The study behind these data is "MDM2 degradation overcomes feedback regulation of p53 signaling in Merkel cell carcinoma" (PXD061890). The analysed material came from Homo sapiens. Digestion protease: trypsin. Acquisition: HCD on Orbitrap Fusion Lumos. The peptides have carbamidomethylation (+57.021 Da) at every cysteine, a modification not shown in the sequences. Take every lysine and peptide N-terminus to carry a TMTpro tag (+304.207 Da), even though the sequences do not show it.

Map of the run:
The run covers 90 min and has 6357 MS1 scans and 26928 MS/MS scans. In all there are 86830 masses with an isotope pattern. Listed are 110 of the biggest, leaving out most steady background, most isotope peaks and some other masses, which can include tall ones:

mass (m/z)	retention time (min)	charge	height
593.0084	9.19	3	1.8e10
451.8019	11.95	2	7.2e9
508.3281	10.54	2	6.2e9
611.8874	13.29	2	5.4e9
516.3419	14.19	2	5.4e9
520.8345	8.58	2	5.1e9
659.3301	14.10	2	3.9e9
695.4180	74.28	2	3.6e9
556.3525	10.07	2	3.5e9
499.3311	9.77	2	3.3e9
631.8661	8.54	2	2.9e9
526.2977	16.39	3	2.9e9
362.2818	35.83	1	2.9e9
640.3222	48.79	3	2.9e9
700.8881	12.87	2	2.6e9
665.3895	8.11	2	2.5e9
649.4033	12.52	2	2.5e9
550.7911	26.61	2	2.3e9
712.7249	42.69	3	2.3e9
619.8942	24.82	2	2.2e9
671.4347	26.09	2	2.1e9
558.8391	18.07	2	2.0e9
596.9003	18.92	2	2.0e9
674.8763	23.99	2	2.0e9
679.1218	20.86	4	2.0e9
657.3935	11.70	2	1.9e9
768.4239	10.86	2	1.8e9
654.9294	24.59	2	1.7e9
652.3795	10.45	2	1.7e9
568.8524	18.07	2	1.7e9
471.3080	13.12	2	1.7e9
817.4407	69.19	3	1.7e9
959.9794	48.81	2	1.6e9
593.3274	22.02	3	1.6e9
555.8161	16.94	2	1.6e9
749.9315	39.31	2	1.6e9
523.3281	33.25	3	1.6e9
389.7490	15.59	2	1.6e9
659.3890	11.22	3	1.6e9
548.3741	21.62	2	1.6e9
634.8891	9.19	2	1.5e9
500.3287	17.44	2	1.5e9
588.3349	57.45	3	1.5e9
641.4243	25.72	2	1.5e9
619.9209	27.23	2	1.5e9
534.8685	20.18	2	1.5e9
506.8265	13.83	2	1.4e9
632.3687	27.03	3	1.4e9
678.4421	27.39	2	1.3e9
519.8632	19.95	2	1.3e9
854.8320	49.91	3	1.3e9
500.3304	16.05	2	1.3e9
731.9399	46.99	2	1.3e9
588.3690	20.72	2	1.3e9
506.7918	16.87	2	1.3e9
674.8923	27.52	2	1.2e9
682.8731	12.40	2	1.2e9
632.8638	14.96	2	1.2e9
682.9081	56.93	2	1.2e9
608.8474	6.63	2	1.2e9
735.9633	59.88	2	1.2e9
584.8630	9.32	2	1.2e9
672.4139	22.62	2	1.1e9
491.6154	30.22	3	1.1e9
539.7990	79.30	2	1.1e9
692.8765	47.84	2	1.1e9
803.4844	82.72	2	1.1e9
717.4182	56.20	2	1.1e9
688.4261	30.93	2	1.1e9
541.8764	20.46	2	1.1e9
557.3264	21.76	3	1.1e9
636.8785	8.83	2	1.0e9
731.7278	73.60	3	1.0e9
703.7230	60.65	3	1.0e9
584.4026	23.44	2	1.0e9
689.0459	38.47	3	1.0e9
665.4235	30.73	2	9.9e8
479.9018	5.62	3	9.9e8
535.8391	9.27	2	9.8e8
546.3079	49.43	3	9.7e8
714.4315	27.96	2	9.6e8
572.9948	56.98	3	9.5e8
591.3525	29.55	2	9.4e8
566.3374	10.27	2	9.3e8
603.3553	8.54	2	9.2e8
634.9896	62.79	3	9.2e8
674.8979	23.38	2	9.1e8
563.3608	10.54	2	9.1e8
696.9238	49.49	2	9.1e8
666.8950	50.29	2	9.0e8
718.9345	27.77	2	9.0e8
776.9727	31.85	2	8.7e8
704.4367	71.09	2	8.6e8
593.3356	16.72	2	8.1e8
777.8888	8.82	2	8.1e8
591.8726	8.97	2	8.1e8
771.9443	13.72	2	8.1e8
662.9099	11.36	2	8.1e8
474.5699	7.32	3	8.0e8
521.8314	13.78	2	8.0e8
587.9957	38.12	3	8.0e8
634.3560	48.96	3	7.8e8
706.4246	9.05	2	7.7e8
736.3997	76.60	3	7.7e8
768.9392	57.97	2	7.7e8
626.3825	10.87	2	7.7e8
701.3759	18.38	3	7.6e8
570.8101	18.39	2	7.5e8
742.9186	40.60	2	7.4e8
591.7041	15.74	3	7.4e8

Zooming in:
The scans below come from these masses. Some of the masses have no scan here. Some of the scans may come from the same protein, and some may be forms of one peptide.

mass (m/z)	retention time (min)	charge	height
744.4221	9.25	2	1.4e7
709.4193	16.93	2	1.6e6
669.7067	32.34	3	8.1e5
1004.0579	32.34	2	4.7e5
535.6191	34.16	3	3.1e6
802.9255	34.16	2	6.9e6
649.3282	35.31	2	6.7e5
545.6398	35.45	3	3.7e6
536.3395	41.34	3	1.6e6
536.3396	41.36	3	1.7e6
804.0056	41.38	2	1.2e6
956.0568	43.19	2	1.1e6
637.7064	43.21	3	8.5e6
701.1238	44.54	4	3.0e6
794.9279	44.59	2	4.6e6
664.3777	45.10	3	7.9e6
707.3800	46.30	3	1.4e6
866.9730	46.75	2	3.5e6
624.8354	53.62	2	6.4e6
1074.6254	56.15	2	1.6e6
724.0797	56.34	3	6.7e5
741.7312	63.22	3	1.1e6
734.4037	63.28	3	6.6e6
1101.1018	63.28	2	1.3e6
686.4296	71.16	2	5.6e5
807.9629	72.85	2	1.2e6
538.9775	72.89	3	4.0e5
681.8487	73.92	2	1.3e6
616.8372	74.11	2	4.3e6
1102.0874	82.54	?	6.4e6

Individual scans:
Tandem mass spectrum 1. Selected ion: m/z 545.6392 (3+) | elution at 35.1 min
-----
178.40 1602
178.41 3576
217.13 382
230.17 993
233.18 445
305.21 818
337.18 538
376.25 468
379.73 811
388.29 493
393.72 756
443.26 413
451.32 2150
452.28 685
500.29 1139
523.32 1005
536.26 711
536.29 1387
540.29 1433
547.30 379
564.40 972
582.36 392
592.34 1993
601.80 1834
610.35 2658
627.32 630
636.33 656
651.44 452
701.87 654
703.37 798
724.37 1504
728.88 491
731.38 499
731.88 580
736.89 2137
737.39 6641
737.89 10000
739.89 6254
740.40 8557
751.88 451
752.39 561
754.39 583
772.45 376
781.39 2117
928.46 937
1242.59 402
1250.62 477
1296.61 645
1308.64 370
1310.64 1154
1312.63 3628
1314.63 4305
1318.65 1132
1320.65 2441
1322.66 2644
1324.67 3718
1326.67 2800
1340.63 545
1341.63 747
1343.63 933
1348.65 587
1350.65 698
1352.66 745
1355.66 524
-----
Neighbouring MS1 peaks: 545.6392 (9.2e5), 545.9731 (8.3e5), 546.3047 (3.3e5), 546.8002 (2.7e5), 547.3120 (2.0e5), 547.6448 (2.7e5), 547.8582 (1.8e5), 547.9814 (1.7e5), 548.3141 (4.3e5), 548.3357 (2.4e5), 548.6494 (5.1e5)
Rank 1: AMENIGELK + a sodium ion in place of a proton (+21.982 Da) (site open), doubtful
Protein: Probable ATP-dependent RNA helicase DDX46 (DDX46, Q7L014), if the peptide is right
Annotation: 305.21 -> whole tag, 376.25 -> b_1, 451.32 -> y_1, 500.29 -> y_6++, 564.40 -> y_2, 636.33 -> b_3, 772.45 -> y_4

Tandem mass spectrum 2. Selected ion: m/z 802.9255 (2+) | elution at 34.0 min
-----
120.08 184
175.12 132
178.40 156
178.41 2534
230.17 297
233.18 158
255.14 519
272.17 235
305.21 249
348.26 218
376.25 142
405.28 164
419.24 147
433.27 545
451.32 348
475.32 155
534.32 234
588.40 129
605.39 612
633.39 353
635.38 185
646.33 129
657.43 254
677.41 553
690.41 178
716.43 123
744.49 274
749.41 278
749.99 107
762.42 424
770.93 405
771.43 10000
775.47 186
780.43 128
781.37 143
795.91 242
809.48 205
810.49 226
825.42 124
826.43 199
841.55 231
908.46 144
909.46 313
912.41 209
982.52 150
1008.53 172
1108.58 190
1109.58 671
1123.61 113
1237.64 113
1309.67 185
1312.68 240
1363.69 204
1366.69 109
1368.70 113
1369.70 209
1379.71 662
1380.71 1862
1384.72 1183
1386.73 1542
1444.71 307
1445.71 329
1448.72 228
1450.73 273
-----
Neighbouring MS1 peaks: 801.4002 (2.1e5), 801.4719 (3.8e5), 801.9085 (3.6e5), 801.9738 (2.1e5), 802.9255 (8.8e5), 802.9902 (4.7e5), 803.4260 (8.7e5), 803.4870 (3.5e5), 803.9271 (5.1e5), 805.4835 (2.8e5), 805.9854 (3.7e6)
Rank 1: QTVM[+15.9949]FSATFPR, fairly confident
Protein: Probable ATP-dependent RNA helicase DDX46 (DDX46, Q7L014)
Annotation: 120.08 -> imm. F, 175.12 -> y_1, 255.14 -> y_2-NH3, 272.17 -> y_2, 305.21 -> whole tag, 405.28 -> a_1, 419.24 -> y_3, 433.27 -> b_1, 534.32 -> b_2, 605.39 -> a_3, 633.39 -> b_3, 716.43 -> b_4-CH4SO, 762.42 -> b_4-H2O, 770.93 -> parent-CH4SO++, 780.43 -> b_4, 825.42 -> y_7, 908.46 -> y_8-CH4SO, 1108.58 -> y_10-CH4SO

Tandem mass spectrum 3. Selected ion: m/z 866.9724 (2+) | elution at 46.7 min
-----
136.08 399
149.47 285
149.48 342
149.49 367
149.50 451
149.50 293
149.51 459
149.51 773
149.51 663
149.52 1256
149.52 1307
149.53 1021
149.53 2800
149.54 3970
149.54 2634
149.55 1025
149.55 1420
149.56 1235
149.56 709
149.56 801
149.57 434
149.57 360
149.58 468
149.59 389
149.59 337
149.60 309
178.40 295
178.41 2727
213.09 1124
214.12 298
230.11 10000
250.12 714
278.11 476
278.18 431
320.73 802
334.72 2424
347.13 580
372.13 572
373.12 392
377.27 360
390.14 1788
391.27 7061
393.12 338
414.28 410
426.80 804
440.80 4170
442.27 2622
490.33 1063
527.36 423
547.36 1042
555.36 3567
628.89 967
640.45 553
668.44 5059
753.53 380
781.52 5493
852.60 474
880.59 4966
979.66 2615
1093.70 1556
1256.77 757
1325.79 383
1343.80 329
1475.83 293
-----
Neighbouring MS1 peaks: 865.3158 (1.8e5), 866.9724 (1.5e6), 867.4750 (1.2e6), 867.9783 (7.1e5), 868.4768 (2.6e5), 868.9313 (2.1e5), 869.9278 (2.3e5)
Rank 1: HLILVVNYSCPN, confident
Protein: Probable ATP-dependent RNA helicase DDX46 (DDX46, Q7L014)
Annotation: 136.08 -> imm. Y, 213.09 -> y_2-NH3, 214.12 -> VN internal, 230.11 -> y_2, 250.12 -> NY-CO internal, 278.11 -> NY internal, 372.13 -> y_3-H2O, 373.12 -> y_3-NH3, 390.14 -> y_3, 414.28 -> a_1, 442.27 -> b_1, 490.33 -> b_6++, 527.36 -> a_2, 547.36 -> b_7++, 555.36 -> b_2, 628.89 -> b_8++, 640.45 -> a_3, 668.44 -> b_3, 753.53 -> a_4, 781.52 -> b_4, 852.60 -> a_5, 880.59 -> b_5, 979.66 -> b_6, 1093.70 -> b_7, 1256.77 -> b_8, 1325.79 -> b_9-H2O, 1343.80 -> b_9

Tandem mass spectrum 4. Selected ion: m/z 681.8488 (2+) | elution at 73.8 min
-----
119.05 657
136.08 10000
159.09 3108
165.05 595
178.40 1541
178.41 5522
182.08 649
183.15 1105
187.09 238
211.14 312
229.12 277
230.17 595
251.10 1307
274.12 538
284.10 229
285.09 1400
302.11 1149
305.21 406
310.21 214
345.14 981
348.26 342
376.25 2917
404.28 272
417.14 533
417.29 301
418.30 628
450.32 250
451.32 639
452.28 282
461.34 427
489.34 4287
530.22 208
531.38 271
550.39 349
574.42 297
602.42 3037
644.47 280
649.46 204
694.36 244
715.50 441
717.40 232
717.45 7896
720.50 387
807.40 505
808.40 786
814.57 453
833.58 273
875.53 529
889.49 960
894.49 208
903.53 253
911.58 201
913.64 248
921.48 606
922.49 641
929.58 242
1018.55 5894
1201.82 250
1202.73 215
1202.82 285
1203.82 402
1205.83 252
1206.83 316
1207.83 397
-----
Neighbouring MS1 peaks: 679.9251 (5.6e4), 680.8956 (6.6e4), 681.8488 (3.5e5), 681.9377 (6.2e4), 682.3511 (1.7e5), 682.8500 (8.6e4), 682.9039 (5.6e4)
Rank 1: AILDWDYY, confident
Protein: DNA polymerase epsilon catalytic subunit A (POLE, Q07864)
Annotation: 136.08 -> imm. Y, 159.09 -> imm. W, 182.08 -> y_1, 229.12 -> LD internal, 274.12 -> DW-CO internal, 302.11 -> DW internal, 305.21 -> whole tag, 345.14 -> y_2, 348.26 -> a_1, 376.25 -> b_1, 417.14 -> DWD internal, 461.34 -> a_2, 489.34 -> b_2, 530.22 -> LDWD internal, 574.42 -> a_3, 602.42 -> b_3, 717.45 -> b_4, 875.53 -> a_5, 903.53 -> b_5, 1018.55 -> b_6

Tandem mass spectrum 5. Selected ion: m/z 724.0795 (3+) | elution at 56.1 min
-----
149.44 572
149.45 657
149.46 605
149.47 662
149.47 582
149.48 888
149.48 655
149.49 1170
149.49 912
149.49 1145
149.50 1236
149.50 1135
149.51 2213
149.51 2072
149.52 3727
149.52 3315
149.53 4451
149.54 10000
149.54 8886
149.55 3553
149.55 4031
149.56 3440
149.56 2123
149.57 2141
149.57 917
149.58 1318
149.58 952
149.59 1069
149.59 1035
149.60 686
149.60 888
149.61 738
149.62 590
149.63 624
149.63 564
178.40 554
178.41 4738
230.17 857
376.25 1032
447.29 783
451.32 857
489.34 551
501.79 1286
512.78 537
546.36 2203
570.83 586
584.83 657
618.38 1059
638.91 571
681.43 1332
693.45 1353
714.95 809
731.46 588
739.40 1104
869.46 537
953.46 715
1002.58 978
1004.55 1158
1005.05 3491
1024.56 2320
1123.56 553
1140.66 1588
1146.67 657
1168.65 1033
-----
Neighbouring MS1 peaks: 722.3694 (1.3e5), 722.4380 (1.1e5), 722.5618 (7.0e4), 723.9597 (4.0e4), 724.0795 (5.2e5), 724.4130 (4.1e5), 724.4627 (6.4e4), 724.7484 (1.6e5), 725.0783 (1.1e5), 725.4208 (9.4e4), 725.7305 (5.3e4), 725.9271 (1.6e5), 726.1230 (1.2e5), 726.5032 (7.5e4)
Rank 1: ALELSGTAVPPDLEK plus a sodium ion in place of a proton (+21.982 Da), site not determined, tentative
Protein: Probable ATP-dependent RNA helicase DDX46 (DDX46, Q7L014), if the peptide is right
Annotation: 376.25 -> b_1, 451.32 -> y_1, 489.34 -> b_2, 512.78 -> y_6++, 618.38 -> b_3, 693.45 -> y_3, 731.46 -> b_4, 1024.56 -> y_6, 1146.67 -> b_9

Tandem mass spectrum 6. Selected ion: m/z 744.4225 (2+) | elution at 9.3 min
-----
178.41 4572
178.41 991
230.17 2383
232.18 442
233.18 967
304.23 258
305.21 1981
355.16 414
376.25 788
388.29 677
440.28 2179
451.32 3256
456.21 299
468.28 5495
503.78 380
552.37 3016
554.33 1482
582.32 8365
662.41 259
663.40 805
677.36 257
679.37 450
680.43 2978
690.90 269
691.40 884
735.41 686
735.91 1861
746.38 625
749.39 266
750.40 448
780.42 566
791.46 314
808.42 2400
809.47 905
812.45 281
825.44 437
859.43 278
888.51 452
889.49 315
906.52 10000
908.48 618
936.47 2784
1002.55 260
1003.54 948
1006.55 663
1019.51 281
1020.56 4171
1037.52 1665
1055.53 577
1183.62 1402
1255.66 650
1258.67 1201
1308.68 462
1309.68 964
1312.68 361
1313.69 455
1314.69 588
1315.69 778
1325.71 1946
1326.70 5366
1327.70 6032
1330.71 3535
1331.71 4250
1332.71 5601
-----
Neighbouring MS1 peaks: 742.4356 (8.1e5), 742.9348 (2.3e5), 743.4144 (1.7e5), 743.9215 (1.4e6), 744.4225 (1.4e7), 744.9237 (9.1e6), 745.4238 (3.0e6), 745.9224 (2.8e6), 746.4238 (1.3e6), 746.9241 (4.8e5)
Rank 1: YNPEQTK, confident
Protein: 1-acyl-sn-glycerol-3-phosphate acyltransferase epsilon (AGPAT5, Q9NUQ2)
Annotation: 305.21 -> whole tag, 355.16 -> PEQ internal, 440.28 -> a_1, 451.32 -> y_1, 456.21 -> PEQT internal, 468.28 -> b_1, 552.37 -> y_2, 554.33 -> a_2, 582.32 -> b_2, 662.41 -> y_3-H2O, 663.40 -> y_3-NH3, 679.37 -> b_3, 680.43 -> y_3, 735.41 -> parent-H2O++, 735.91 -> parent-NH3++, 780.42 -> a_4, 791.46 -> y_4-H2O, 808.42 -> b_4, 809.47 -> y_4, 888.51 -> y_5-H2O, 889.49 -> y_5-NH3, 906.52 -> y_5, 908.48 -> a_5, 936.47 -> b_5, 1002.55 -> y_6-H2O, 1003.54 -> y_6-NH3, 1019.51 -> b_6-H2O, 1020.56 -> y_6, 1037.52 -> b_6

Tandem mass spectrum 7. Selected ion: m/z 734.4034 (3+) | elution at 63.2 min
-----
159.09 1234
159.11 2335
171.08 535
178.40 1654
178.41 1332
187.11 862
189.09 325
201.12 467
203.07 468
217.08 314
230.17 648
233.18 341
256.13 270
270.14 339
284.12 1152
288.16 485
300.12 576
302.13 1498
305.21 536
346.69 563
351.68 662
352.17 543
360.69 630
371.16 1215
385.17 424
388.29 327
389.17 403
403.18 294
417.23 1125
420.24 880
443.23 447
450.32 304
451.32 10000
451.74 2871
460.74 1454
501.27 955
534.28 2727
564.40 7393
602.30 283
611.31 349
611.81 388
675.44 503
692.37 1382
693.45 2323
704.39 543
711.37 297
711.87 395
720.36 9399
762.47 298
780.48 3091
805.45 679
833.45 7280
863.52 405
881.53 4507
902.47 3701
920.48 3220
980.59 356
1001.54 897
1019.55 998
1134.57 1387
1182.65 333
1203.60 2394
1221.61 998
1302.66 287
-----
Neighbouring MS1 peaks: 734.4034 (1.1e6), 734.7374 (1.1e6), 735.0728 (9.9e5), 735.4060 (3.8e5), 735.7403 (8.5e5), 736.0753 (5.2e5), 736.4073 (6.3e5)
Rank 1: DNWISVDSVTSEIK, confident
Protein: Desmoglein-2 (DSG2, Q14126)
Annotation: 159.09 -> imm. W, 159.11 -> SV-CO internal, 171.08 -> TS-H2O internal, 187.11 -> SV internal, 189.09 -> TS internal, 201.12 -> IS internal, 203.07 -> DS internal, 217.08 -> SE internal, 270.14 -> SVT-H2O internal, 284.12 -> SVD-H2O internal, 288.16 -> SVT internal, 302.13 -> SVD internal, 305.21 -> whole tag, 389.17 -> SVDS internal, 403.18 -> DSVT internal, 420.24 -> b_1, 451.32 -> y_1, 534.28 -> b_2, 564.40 -> y_2, 675.44 -> y_3-H2O, 692.37 -> a_3, 693.45 -> y_3, 720.36 -> b_3, 762.47 -> y_4-H2O, 780.48 -> y_4, 805.45 -> a_4, 833.45 -> b_4, 863.52 -> y_5-H2O, 881.53 -> y_5, 902.47 -> b_5-H2O, 920.48 -> b_5, 980.59 -> y_6, 1001.54 -> b_6-H2O, 1019.55 -> b_6, 1134.57 -> b_7, 1182.65 -> y_8, 1203.60 -> b_8-H2O, 1221.61 -> b_8, 1302.66 -> b_9-H2O

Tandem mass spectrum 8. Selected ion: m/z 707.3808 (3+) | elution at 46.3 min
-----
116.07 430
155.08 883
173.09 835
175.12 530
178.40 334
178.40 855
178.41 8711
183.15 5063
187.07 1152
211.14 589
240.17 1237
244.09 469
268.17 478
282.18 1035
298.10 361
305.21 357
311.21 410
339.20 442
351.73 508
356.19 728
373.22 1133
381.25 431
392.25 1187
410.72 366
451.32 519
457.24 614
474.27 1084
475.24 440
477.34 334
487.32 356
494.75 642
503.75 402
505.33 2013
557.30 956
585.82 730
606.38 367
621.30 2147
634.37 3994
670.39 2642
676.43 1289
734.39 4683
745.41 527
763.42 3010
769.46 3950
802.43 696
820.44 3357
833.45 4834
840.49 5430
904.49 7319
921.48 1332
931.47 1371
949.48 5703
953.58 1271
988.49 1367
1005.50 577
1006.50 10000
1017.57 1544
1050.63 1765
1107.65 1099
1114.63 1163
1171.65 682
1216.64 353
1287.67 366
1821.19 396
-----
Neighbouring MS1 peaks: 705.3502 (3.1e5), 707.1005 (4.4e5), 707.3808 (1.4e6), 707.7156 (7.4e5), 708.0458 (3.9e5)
Rank 1: SLEEGEGPIAVIM[+15.9949]TPTR, confident
Protein: Probable ATP-dependent RNA helicase DDX46 (DDX46, Q7L014)
Annotation: 155.08 -> GP internal, 175.12 -> y_1, 183.15 -> PI-CO internal, 187.07 -> EG internal, 211.14 -> PI internal, 244.09 -> GEG internal, 268.17 -> GPI internal, 282.18 -> PIA internal, 305.21 -> whole tag, 339.20 -> GPIA internal, 356.19 -> y_3-NH3, 373.22 -> y_3, 381.25 -> PIAV internal, 392.25 -> b_1, 457.24 -> y_4-NH3, 474.27 -> y_4, 477.34 -> a_2, 487.32 -> b_2-H2O, 505.33 -> b_2, 557.30 -> y_5-CH4SO, 606.38 -> a_3, 621.30 -> y_5, 634.37 -> b_3, 670.39 -> y_6-CH4SO, 734.39 -> y_6, 745.41 -> b_4-H2O, 763.42 -> b_4, 769.46 -> y_7-CH4SO, 802.43 -> b_5-H2O, 820.44 -> b_5, 833.45 -> y_7, 840.49 -> y_8-CH4SO, 904.49 -> y_8, 921.48 -> a_6, 931.47 -> b_6-H2O, 949.48 -> b_6, 953.58 -> y_9-CH4SO, 988.49 -> b_7-H2O, 1006.50 -> b_7, 1017.57 -> y_9, 1050.63 -> y_10-CH4SO, 1107.65 -> y_11-CH4SO, 1114.63 -> y_10, 1171.65 -> y_11, 1216.64 -> b_9, 1287.67 -> b_10

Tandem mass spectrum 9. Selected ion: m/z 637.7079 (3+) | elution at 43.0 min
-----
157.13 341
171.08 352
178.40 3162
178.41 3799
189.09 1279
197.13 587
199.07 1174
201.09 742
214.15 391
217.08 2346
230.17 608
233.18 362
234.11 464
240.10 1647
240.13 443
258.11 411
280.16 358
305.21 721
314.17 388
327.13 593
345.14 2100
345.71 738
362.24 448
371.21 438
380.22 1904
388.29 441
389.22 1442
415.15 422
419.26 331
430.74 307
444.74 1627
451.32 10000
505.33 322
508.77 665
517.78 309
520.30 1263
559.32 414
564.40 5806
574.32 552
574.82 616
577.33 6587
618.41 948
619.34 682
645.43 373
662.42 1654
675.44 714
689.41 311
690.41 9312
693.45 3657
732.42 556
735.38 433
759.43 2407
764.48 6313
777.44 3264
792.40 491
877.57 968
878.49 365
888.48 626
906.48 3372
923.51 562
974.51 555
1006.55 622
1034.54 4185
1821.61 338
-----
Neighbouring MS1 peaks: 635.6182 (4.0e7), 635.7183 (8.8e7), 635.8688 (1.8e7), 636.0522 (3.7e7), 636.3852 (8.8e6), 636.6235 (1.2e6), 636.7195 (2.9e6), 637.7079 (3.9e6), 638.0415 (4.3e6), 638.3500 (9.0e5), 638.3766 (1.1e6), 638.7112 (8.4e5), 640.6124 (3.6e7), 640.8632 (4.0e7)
Rank 1: GGTGISEQIAELK, confident
Protein: Probable ATP-dependent RNA helicase DDX46 (DDX46, Q7L014)
Annotation: 189.09 -> SE-CO internal, 199.07 -> SE-H2O internal, 201.09 -> AE internal, 217.08 -> SE internal, 240.10 -> EQ-H2O internal, 258.11 -> EQ internal, 305.21 -> whole tag, 314.17 -> IAE internal, 327.13 -> SEQ-H2O internal, 345.14 -> SEQ internal, 362.24 -> b_1, 419.26 -> b_2, 451.32 -> y_1, 520.30 -> b_3, 559.32 -> b_4-H2O, 564.40 -> y_2, 577.33 -> b_4, 662.42 -> a_5, 675.44 -> y_3-H2O, 690.41 -> b_5, 693.45 -> y_3, 759.43 -> b_6-H2O, 764.48 -> y_4, 777.44 -> b_6, 877.57 -> y_5, 878.49 -> a_7, 888.48 -> b_7-H2O, 906.48 -> b_7, 1006.55 -> a_8, 1034.54 -> b_8

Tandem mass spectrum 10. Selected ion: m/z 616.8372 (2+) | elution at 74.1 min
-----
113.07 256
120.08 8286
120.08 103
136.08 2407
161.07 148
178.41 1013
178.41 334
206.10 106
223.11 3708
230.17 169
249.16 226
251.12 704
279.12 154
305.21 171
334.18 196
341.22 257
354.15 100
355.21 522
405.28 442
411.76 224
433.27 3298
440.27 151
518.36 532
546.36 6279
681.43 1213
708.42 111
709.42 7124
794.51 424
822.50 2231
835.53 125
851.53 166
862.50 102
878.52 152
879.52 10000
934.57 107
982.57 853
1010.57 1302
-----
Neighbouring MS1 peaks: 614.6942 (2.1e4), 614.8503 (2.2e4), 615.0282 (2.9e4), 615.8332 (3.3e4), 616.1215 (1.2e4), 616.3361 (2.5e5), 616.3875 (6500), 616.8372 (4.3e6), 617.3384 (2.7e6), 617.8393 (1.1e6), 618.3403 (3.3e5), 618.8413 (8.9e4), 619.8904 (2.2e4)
Rank 1: QLYLGMFG, confident
Protein: Tetratricopeptide repeat protein 9C (TTC9C, Q8N5M4)
Annotation: 120.08 -> imm. F, 136.08 -> imm. Y, 223.11 -> y_2, 251.12 -> MF-CO internal, 279.12 -> MF internal, 305.21 -> whole tag, 334.18 -> YLG internal, 354.15 -> y_3, 405.28 -> a_1, 433.27 -> b_1, 518.36 -> a_2, 546.36 -> b_2, 681.43 -> a_3, 709.42 -> b_3, 794.51 -> a_4, 822.50 -> b_4, 851.53 -> a_5, 862.50 -> b_5-NH3, 879.52 -> b_5, 982.57 -> a_6, 1010.57 -> b_6

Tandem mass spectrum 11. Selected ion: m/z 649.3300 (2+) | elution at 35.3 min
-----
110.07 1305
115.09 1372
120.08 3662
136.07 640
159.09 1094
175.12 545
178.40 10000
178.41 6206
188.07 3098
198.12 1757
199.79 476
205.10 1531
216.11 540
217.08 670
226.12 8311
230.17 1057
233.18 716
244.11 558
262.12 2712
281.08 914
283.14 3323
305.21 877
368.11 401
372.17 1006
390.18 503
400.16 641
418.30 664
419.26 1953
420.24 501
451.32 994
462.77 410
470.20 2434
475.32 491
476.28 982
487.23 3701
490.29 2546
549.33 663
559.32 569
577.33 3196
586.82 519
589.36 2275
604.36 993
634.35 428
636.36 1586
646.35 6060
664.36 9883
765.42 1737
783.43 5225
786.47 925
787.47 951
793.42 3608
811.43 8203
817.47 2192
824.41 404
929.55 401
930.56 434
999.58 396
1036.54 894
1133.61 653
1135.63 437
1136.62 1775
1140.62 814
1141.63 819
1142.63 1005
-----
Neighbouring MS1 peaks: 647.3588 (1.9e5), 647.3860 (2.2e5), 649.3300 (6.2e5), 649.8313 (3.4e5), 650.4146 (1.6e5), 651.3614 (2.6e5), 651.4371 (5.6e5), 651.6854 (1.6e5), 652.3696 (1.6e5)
Rank 1: NASSFPQGW, confident
Protein: KH homology domain-containing protein 4 (KHDC4, Q7Z7F0)
Annotation: 120.08 -> imm. F, 159.09 -> imm. W, 198.12 -> PQ-CO internal, 205.10 -> y_1, 226.12 -> PQ internal, 244.11 -> y_2-H2O, 262.12 -> y_2, 283.14 -> PQG internal, 305.21 -> whole tag, 372.17 -> y_3-H2O, 390.18 -> y_3, 419.26 -> b_1, 470.20 -> y_4-NH3, 487.23 -> y_4, 490.29 -> b_2, 549.33 -> a_3, 559.32 -> b_3-H2O, 577.33 -> b_3, 636.36 -> a_4, 646.35 -> b_4-H2O, 664.36 -> b_4, 783.43 -> a_5, 793.42 -> b_5-H2O, 811.43 -> b_5, 1036.54 -> b_7

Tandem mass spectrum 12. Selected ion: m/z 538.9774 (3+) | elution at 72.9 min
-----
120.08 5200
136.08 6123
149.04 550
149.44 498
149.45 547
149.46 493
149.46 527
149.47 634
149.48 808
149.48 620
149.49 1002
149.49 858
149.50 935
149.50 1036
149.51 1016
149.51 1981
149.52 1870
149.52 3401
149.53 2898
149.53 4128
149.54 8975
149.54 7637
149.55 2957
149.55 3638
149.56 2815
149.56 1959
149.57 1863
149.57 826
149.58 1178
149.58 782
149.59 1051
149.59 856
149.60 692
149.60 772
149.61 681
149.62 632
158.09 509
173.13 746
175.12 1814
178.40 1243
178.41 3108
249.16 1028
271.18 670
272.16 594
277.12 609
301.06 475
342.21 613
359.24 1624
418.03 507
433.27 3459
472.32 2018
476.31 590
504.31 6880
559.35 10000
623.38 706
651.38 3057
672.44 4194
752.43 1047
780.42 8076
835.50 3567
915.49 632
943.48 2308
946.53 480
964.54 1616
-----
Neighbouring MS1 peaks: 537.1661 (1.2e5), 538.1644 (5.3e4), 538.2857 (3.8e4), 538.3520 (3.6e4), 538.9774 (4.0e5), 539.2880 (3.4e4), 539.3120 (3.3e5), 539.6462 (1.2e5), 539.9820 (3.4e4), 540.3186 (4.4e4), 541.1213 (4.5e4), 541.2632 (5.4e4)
Rank 1: QAFEYISIALR, confident
Protein: Spastin (SPAST, Q9UBP0)
Annotation: 120.08 -> imm. F, 136.08 -> imm. Y, 158.09 -> y_1-NH3, 175.12 -> y_1, 271.18 -> y_2-NH3, 272.16 -> SIA internal, 277.12 -> FE internal, 342.21 -> y_3-NH3, 359.24 -> y_3, 433.27 -> b_1, 472.32 -> y_4, 476.31 -> a_2, 504.31 -> b_2, 559.35 -> y_5, 623.38 -> a_3, 651.38 -> b_3, 672.44 -> y_6, 752.43 -> a_4, 780.42 -> b_4, 835.50 -> y_7, 915.49 -> a_5, 943.48 -> b_5, 946.53 -> y_8-H2O, 964.54 -> y_8

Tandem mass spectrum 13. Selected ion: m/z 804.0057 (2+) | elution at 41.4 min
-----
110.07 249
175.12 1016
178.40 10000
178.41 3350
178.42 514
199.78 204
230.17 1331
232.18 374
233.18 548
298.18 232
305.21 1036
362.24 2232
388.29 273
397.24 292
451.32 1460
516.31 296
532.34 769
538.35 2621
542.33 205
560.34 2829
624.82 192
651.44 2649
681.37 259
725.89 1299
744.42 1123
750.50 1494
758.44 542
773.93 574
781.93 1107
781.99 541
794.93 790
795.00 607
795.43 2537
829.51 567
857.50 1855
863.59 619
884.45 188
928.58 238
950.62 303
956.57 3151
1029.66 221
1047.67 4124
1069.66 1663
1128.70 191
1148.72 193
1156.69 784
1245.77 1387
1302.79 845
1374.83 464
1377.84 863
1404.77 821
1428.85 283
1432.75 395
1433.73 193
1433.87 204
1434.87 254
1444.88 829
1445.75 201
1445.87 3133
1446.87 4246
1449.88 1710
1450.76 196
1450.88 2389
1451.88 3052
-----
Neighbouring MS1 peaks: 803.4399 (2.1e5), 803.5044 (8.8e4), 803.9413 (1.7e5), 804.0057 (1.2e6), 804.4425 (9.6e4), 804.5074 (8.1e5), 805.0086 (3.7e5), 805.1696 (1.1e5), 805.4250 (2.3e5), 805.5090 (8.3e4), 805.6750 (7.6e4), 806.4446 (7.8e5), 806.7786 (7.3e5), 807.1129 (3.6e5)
Rank 1: GPTPSLVLSK, confident
Protein: MICAL-like protein 2 (MICALL2, Q8IY33)
Annotation: 298.18 -> PSL internal, 305.21 -> whole tag, 362.24 -> b_1, 397.24 -> PSLV internal, 451.32 -> y_1, 532.34 -> a_3, 538.35 -> y_2, 542.33 -> b_3-H2O, 560.34 -> b_3, 651.44 -> y_3, 744.42 -> b_5, 750.50 -> y_4, 795.00 -> parent-H2O++, 829.51 -> a_6, 857.50 -> b_6, 863.59 -> y_5, 928.58 -> a_7, 950.62 -> y_6, 956.57 -> b_7, 1029.66 -> y_7-H2O, 1047.67 -> y_7, 1069.66 -> b_8, 1128.70 -> a_9, 1148.72 -> y_8, 1156.69 -> b_9, 1245.77 -> y_9

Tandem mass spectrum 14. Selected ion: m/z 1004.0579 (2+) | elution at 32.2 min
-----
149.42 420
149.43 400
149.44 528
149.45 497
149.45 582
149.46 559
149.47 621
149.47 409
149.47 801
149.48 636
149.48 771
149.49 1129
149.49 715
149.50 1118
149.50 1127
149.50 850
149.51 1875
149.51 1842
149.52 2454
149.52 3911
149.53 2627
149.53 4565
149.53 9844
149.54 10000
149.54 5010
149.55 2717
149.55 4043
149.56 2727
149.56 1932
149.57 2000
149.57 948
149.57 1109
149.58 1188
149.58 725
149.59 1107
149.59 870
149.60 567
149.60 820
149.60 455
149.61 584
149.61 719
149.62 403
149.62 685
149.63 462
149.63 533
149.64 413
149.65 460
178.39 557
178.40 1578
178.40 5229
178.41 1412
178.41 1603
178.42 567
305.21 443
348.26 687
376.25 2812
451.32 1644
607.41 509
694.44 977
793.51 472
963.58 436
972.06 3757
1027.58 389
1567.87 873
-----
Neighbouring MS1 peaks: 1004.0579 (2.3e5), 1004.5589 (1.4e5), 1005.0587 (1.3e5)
Rank 1: APSYSGLSM[+15.9949]VSGVK, fairly confident
Protein: Spastin (SPAST, Q9UBP0)
Annotation: 305.21 -> whole tag, 348.26 -> a_1, 376.25 -> b_1, 451.32 -> y_1, 607.41 -> y_3, 694.44 -> y_4, 793.51 -> y_5, 963.58 -> y_7-CH4SO, 972.06 -> parent-CH4SO++, 1027.58 -> y_7, 1567.87 -> y_13-CH4SO

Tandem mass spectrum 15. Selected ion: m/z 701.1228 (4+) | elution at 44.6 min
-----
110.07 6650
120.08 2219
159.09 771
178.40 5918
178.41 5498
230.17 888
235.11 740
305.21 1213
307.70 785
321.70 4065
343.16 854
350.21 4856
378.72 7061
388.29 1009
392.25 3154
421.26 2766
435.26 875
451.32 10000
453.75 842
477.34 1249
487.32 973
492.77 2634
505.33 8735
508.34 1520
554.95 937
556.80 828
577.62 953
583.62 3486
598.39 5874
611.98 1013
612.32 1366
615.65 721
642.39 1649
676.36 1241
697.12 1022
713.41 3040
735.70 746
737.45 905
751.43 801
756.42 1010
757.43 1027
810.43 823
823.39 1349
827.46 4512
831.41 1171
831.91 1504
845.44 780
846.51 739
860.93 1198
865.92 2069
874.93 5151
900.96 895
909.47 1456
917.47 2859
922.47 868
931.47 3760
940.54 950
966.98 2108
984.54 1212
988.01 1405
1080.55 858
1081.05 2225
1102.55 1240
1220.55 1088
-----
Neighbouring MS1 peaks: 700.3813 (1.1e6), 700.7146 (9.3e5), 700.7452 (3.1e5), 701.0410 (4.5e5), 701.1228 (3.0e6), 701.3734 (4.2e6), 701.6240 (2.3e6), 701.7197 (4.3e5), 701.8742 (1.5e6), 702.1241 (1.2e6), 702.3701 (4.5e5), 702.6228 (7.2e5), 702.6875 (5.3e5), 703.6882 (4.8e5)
Rank 1: SLHGGIDQYDRDSIINDFK, confident
Protein: Probable ATP-dependent RNA helicase DDX46 (DDX46, Q7L014)
Annotation: 110.07 -> imm. H, 120.08 -> imm. F, 305.21 -> whole tag, 321.70 -> b_3++, 343.16 -> IND internal, 350.21 -> b_4++, 378.72 -> b_5++, 392.25 -> b_1, 435.26 -> b_6++, 451.32 -> y_1, 477.34 -> a_2, 487.32 -> b_2-H2O, 492.77 -> b_7++, 505.33 -> b_2, 556.80 -> b_8++, 583.62 -> b_13+++, 598.39 -> y_2, 642.39 -> b_3, 713.41 -> y_3, 756.42 -> b_5, 810.43 -> y_4-NH3, 827.46 -> y_4, 831.41 -> b_12++, 831.91 -> b_12++ iso1, 845.44 -> y_11++, 865.92 -> b_13-H2O++, 874.93 -> b_13++, 900.96 -> y_12-NH3++, 909.47 -> y_12++, 922.47 -> b_14-H2O++, 931.47 -> b_14++, 940.54 -> y_5, 966.98 -> y_13++, 984.54 -> b_7, 988.01 -> b_15++, 1080.55 -> y_16++, 1102.55 -> b_17++

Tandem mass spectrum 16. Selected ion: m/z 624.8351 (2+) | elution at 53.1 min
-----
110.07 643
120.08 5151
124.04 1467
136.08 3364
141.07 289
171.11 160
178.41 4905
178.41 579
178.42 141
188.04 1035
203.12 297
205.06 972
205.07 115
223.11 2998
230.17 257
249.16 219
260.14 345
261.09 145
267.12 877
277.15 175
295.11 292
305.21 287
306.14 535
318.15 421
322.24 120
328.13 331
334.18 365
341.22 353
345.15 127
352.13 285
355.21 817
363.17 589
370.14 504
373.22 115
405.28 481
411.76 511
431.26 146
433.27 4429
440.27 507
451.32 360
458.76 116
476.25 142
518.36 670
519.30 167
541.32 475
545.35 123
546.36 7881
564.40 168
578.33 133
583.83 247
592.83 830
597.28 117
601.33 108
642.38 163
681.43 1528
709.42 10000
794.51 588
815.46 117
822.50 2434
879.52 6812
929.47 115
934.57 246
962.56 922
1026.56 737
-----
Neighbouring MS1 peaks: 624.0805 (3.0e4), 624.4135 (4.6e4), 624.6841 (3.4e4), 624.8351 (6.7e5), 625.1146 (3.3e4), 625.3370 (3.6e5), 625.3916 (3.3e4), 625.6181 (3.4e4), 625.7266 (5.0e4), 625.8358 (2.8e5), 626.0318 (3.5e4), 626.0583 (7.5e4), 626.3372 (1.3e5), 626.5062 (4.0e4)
Against scan 10, this peptide measures about 16.00 Da heavier. Shared peaks include scan 10's b_1, b_2, b_3, b_4, b_5 and y_2. Shifted by that mass: that scan's b_6 to 1026.56, y_3 to 370.14.
Rank 1: QLYLGM[+15.9949]FG, confident
Protein: Tetratricopeptide repeat protein 9C (TTC9C, Q8N5M4)
Annotation: 120.08 -> imm. F, 136.08 -> imm. Y, 171.11 -> LG internal, 205.06 -> GM[+15.9949] internal, 223.11 -> y_2, 249.16 -> LY-CO internal, 267.12 -> M[+15.9949]F-CO internal, 277.15 -> LY internal, 295.11 -> M[+15.9949]F internal, 305.21 -> whole tag, 306.14 -> y_3-CH4SO, 318.15 -> LGM[+15.9949] internal, 334.18 -> YLG internal, 352.13 -> y_3-H2O, 363.17 -> y_4-CH4SO, 370.14 -> y_3, 405.28 -> a_1, 433.27 -> b_1, 476.25 -> y_5-CH4SO, 518.36 -> a_2, 546.36 -> b_2, 592.83 -> parent-CH4SO++, 681.43 -> a_3, 709.42 -> b_3, 794.51 -> a_4, 822.50 -> b_4, 879.52 -> b_5, 962.56 -> b_6-CH4SO, 1026.56 -> b_6

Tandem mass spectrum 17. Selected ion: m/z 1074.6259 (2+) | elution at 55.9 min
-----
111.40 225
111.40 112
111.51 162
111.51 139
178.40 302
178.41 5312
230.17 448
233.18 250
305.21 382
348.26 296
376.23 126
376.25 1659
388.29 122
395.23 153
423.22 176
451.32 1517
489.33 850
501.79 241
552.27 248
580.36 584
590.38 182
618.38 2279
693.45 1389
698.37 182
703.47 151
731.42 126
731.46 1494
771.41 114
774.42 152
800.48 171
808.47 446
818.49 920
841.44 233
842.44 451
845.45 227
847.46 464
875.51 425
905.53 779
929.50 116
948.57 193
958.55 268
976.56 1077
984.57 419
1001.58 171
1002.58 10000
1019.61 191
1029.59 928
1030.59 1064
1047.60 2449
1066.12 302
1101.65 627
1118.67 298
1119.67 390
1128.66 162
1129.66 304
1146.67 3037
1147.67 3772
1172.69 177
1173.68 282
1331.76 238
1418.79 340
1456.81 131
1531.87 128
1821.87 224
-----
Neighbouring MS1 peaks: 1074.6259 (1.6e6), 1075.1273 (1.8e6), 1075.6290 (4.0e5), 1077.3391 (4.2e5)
Rank 1: ALELSGTAVPPDLEK, confident
Protein: Probable ATP-dependent RNA helicase DDX46 (DDX46, Q7L014)
Annotation: 305.21 -> whole tag, 348.26 -> a_1, 376.25 -> b_1, 423.22 -> PPDL internal, 451.32 -> y_1, 489.33 -> b_2, 552.27 -> PPDLE internal, 580.36 -> y_2, 590.38 -> a_3, 618.38 -> b_3, 693.45 -> y_3, 703.47 -> a_4, 731.46 -> b_4, 800.48 -> b_5-H2O, 808.47 -> y_4, 818.49 -> b_5, 875.51 -> b_6, 905.53 -> y_5, 948.57 -> a_7, 958.55 -> b_7-H2O, 976.56 -> b_7, 984.57 -> y_6-H2O, 1002.58 -> y_6, 1019.61 -> a_8, 1029.59 -> b_8-H2O, 1030.59 -> b_8-H2O iso1, 1047.60 -> b_8, 1066.12 -> parent-NH3++, 1101.65 -> y_7, 1118.67 -> a_9, 1119.67 -> a_9 iso1, 1128.66 -> b_9-H2O, 1146.67 -> b_9, 1147.67 -> b_9 iso1, 1172.69 -> y_8

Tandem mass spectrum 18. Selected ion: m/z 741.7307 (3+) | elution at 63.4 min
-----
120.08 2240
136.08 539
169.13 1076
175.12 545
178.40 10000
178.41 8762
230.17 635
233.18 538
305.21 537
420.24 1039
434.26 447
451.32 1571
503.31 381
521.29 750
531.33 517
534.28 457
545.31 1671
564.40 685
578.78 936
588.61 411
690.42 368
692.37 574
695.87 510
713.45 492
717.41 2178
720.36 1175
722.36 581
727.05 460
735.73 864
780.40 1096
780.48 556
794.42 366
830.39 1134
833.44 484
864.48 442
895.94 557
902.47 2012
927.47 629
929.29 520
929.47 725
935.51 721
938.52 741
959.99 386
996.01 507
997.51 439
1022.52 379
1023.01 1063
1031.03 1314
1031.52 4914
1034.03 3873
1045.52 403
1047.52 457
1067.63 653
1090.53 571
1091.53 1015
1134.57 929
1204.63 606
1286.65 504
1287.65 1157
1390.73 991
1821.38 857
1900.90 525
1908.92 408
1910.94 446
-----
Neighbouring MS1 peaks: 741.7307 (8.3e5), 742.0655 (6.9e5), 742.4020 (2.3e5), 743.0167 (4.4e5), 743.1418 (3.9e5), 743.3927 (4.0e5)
Against scan 7, this peptide measures about 21.98 Da heavier. Shared peaks include that scan's b_1, b_2, b_3, b_4, y_1, y_2 and y_4. Shifted by that mass: scan 7's y_8 to 1204.63.
Rank 1: DNWISVDSVTSEIK + a sodium ion in place of a proton (+21.982 Da) (site open), fairly confident
Protein: Desmoglein-2 (DSG2, Q14126)
Annotation: 305.21 -> whole tag, 420.24 -> b_1, 451.32 -> y_1, 534.28 -> b_2, 564.40 -> y_2, 692.37 -> a_3, 695.87 -> y_10++, 720.36 -> b_3, 735.73 -> parent-H2O+++, 780.48 -> y_4, 833.44 -> b_4, 902.47 -> y_13++, 1067.63 -> y_7, 1204.63 -> y_8, 1390.73 -> y_10

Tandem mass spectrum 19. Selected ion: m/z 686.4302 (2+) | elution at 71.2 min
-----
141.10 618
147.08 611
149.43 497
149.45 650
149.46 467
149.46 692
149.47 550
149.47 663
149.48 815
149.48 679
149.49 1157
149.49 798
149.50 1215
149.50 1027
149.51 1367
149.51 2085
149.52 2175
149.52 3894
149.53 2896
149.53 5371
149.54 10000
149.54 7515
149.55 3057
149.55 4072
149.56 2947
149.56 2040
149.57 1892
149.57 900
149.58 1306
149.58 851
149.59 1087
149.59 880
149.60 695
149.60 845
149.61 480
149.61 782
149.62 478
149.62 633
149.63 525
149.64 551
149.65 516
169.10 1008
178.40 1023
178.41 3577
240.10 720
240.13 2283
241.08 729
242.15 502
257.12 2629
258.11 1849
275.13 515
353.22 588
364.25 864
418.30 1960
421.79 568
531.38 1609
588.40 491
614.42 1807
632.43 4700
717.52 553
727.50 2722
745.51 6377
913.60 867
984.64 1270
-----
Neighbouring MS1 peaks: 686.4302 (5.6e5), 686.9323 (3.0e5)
Rank 1: IITIPAALQQ, confident
Protein: DNA polymerase epsilon catalytic subunit A (POLE, Q07864)
Annotation: 147.08 -> y_1, 240.13 -> PAA internal, 257.12 -> y_2-H2O, 258.11 -> y_2-NH3, 275.13 -> y_2, 353.22 -> IPAA internal, 418.30 -> b_1, 531.38 -> b_2, 614.42 -> b_3-H2O, 632.43 -> b_3, 717.52 -> a_4, 727.50 -> b_4-H2O, 745.51 -> b_4, 913.60 -> b_6, 984.64 -> b_7

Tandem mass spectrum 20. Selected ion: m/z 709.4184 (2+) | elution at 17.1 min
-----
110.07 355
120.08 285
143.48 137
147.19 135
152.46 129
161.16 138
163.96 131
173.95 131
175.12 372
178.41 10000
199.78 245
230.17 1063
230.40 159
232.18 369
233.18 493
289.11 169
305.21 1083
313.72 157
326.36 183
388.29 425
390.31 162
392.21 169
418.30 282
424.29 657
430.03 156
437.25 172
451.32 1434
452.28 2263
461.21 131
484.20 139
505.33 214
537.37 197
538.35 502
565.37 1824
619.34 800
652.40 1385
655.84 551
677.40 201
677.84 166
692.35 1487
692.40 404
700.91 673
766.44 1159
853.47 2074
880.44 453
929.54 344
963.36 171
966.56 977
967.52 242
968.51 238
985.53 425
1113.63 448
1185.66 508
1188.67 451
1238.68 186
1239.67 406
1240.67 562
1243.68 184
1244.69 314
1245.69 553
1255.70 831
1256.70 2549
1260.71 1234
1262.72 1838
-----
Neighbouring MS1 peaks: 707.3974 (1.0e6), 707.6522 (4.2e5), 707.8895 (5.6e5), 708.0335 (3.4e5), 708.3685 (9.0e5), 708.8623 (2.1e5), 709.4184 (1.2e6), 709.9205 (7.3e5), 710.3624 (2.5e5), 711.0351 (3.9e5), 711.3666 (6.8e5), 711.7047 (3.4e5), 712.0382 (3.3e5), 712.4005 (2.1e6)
Rank 1: FISNSNK, fairly confident
Protein: Zinc finger BED domain-containing protein 5 (ZBED5, Q49AG3)
Annotation: 120.08 -> imm. F, 289.11 -> SNS internal, 305.21 -> whole tag, 424.29 -> a_1, 451.32 -> y_1, 452.28 -> b_1, 537.37 -> a_2, 565.37 -> b_2, 652.40 -> b_3, 700.91 -> parent-NH3++, 766.44 -> b_4, 853.47 -> b_5, 966.56 -> y_6, 967.52 -> b_6

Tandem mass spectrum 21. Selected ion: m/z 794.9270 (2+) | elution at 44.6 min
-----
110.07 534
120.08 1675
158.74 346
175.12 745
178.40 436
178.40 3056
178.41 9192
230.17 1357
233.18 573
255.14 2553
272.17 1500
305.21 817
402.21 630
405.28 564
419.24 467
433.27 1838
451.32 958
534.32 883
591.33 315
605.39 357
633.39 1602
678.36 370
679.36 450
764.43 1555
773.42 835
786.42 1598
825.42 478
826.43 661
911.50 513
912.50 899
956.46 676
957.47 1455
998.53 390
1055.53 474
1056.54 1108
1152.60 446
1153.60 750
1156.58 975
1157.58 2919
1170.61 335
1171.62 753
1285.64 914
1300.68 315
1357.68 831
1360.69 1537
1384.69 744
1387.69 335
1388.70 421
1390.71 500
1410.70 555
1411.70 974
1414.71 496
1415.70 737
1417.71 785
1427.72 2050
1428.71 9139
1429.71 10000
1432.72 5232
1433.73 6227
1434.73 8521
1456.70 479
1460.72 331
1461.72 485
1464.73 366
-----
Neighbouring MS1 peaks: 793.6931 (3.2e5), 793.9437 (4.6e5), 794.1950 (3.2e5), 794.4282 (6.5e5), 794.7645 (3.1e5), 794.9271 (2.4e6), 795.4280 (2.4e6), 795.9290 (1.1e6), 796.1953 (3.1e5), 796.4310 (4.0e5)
Compared with scan 2, the neutral mass is about 16.00 Da lighter. Recurring here: scan 2's b_1, b_2, b_3, y_1, y_2, y_3 and y_7. Moved by the same mass: that scan's b_4 to 764.43.
Rank 1: QTVMFSATFPR, confident
Protein: Probable ATP-dependent RNA helicase DDX46 (DDX46, Q7L014)
Annotation: 120.08 -> imm. F, 175.12 -> y_1, 255.14 -> y_2-NH3, 272.17 -> y_2, 305.21 -> whole tag, 402.21 -> y_3-NH3, 405.28 -> a_1, 419.24 -> y_3, 433.27 -> b_1, 534.32 -> b_2, 591.33 -> y_5, 605.39 -> a_3, 633.39 -> b_3, 678.36 -> y_6, 764.43 -> b_4, 825.42 -> y_7, 911.50 -> b_5, 956.46 -> y_8, 998.53 -> b_6, 1055.53 -> y_9, 1152.60 -> b_8-H2O, 1156.58 -> y_10, 1170.61 -> b_8

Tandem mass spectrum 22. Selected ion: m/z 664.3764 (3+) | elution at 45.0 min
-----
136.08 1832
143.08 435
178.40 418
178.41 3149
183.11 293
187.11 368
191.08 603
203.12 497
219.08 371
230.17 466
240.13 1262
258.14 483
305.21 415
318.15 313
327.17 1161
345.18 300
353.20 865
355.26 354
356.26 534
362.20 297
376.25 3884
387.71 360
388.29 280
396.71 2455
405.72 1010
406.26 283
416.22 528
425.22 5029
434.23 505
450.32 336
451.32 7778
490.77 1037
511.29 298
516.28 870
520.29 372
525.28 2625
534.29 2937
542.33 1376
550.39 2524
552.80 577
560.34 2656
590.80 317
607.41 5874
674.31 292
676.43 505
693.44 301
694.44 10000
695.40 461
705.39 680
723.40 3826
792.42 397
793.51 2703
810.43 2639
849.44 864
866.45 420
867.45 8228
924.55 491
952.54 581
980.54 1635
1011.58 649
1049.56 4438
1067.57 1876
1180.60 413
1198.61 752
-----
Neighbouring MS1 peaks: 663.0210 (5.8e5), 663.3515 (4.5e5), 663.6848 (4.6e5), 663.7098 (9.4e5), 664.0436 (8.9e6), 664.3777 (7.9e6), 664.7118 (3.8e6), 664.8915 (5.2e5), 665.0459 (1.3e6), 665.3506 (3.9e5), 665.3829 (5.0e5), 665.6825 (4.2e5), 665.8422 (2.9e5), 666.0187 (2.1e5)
Compared with scan 14, this peptide measures about 15.99 Da lighter. The peaks in common include scan 14's b_1, y_1, y_3, y_4 and y_5. Shifted by that mass: scan 14's y_7 to 1011.58.
Rank 1: APSYSGLSMVSGVK, confident
Protein: Spastin (SPAST, Q9UBP0)
Annotation: 136.08 -> imm. Y, 187.11 -> VS internal, 191.08 -> SM-CO internal, 219.08 -> SM internal, 240.13 -> SGL-H2O internal, 258.14 -> SGL internal, 305.21 -> whole tag, 318.15 -> SMV internal, 345.18 -> SGLS internal, 376.25 -> b_1, 451.32 -> y_1, 542.33 -> b_3-H2O, 550.39 -> y_2, 560.34 -> b_3, 607.41 -> y_3, 676.43 -> y_4-H2O, 694.44 -> y_4, 695.40 -> a_4, 705.39 -> b_4-H2O, 723.40 -> b_4, 792.42 -> b_5-H2O, 793.51 -> y_5, 810.43 -> b_5, 849.44 -> b_6-H2O, 867.45 -> b_6, 924.55 -> y_6, 952.54 -> a_7, 980.54 -> b_7, 1011.58 -> y_7, 1049.56 -> b_8-H2O, 1067.57 -> b_8, 1180.60 -> b_9-H2O, 1198.61 -> b_9

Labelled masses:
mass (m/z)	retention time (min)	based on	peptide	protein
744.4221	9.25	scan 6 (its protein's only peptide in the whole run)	YNPEQTK	AGPAT5 (rests on one peptide)
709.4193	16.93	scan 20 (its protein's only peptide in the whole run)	FISNSNK	ZBED5 (rests on one peptide)
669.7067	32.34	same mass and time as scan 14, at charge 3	APSYSGLSM[+15.9949]VSGVK	SPAST
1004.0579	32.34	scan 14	APSYSGLSM[+15.9949]VSGVK	SPAST
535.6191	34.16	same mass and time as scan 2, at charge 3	QTVM[+15.9949]FSATFPR	DDX46
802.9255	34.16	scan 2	QTVM[+15.9949]FSATFPR	DDX46
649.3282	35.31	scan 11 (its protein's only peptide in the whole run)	NASSFPQGW	KHDC4 (rests on one peptide)
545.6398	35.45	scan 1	AMENIGELK, carrying a sodium ion in place of a proton (+21.982 Da) at an undetermined site (only a guess)	DDX46, if the peptide is right
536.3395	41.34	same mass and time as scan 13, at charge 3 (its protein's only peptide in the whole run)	GPTPSLVLSK	MICALL2 (rests on one peptide)
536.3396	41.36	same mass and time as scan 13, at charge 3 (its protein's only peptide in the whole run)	GPTPSLVLSK	MICALL2 (rests on one peptide)
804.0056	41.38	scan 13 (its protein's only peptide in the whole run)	GPTPSLVLSK	MICALL2 (rests on one peptide)
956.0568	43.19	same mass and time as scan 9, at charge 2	GGTGISEQIAELK	DDX46
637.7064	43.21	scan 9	GGTGISEQIAELK	DDX46
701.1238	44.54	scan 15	SLHGGIDQYDRDSIINDFK	DDX46
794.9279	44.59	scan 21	QTVMFSATFPR	DDX46
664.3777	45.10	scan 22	APSYSGLSMVSGVK	SPAST
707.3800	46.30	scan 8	SLEEGEGPIAVIM[+15.9949]TPTR	DDX46
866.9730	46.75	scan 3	HLILVVNYSCPN	DDX46
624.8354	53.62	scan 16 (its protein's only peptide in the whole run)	QLYLGM[+15.9949]FG	TTC9C (rests on one peptide)
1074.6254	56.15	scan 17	ALELSGTAVPPDLEK	DDX46
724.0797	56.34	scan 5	ALELSGTAVPPDLEK plus a sodium ion in place of a proton (+21.982 Da), site not determined (only a guess)	DDX46, if the peptide is right
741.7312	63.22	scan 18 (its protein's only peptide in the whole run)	DNWISVDSVTSEIK with a sodium ion in place of a proton (+21.982 Da) (unlocalised)	DSG2 (rests on one peptide)
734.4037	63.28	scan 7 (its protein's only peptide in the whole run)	DNWISVDSVTSEIK	DSG2 (rests on one peptide)
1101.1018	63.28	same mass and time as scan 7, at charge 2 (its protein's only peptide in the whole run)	DNWISVDSVTSEIK	DSG2 (rests on one peptide)
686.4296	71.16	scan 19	IITIPAALQQ	POLE
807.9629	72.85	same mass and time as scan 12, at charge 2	QAFEYISIALR	SPAST
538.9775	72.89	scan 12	QAFEYISIALR	SPAST
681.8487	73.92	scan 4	AILDWDYY	POLE
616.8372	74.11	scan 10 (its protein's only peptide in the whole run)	QLYLGMFG	TTC9C (rests on one peptide)
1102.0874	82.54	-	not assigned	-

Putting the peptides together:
- Scans 2, 3, 8, 9, 15, 17 and 21: 6 peptides of Probable ATP-dependent RNA helicase DDX46 (DDX46, Q7L014). These scans cover residues 439-455, 481-493, 555-565, 648-666, 687-698 and 737-751 of its 1031 residues. Scans 1 and 5 may belong here too.
- Scans 4 and 19: 2 peptides of DNA polymerase epsilon catalytic subunit A (POLE, Q07864). These scans cover residues 1126-1133 and 1144-1153 of its 2286 residues.
- Scans 12, 14 and 22: 2 peptides of Spastin (SPAST, Q9UBP0). These scans cover residues 122-132 and 266-279 of its 616 residues.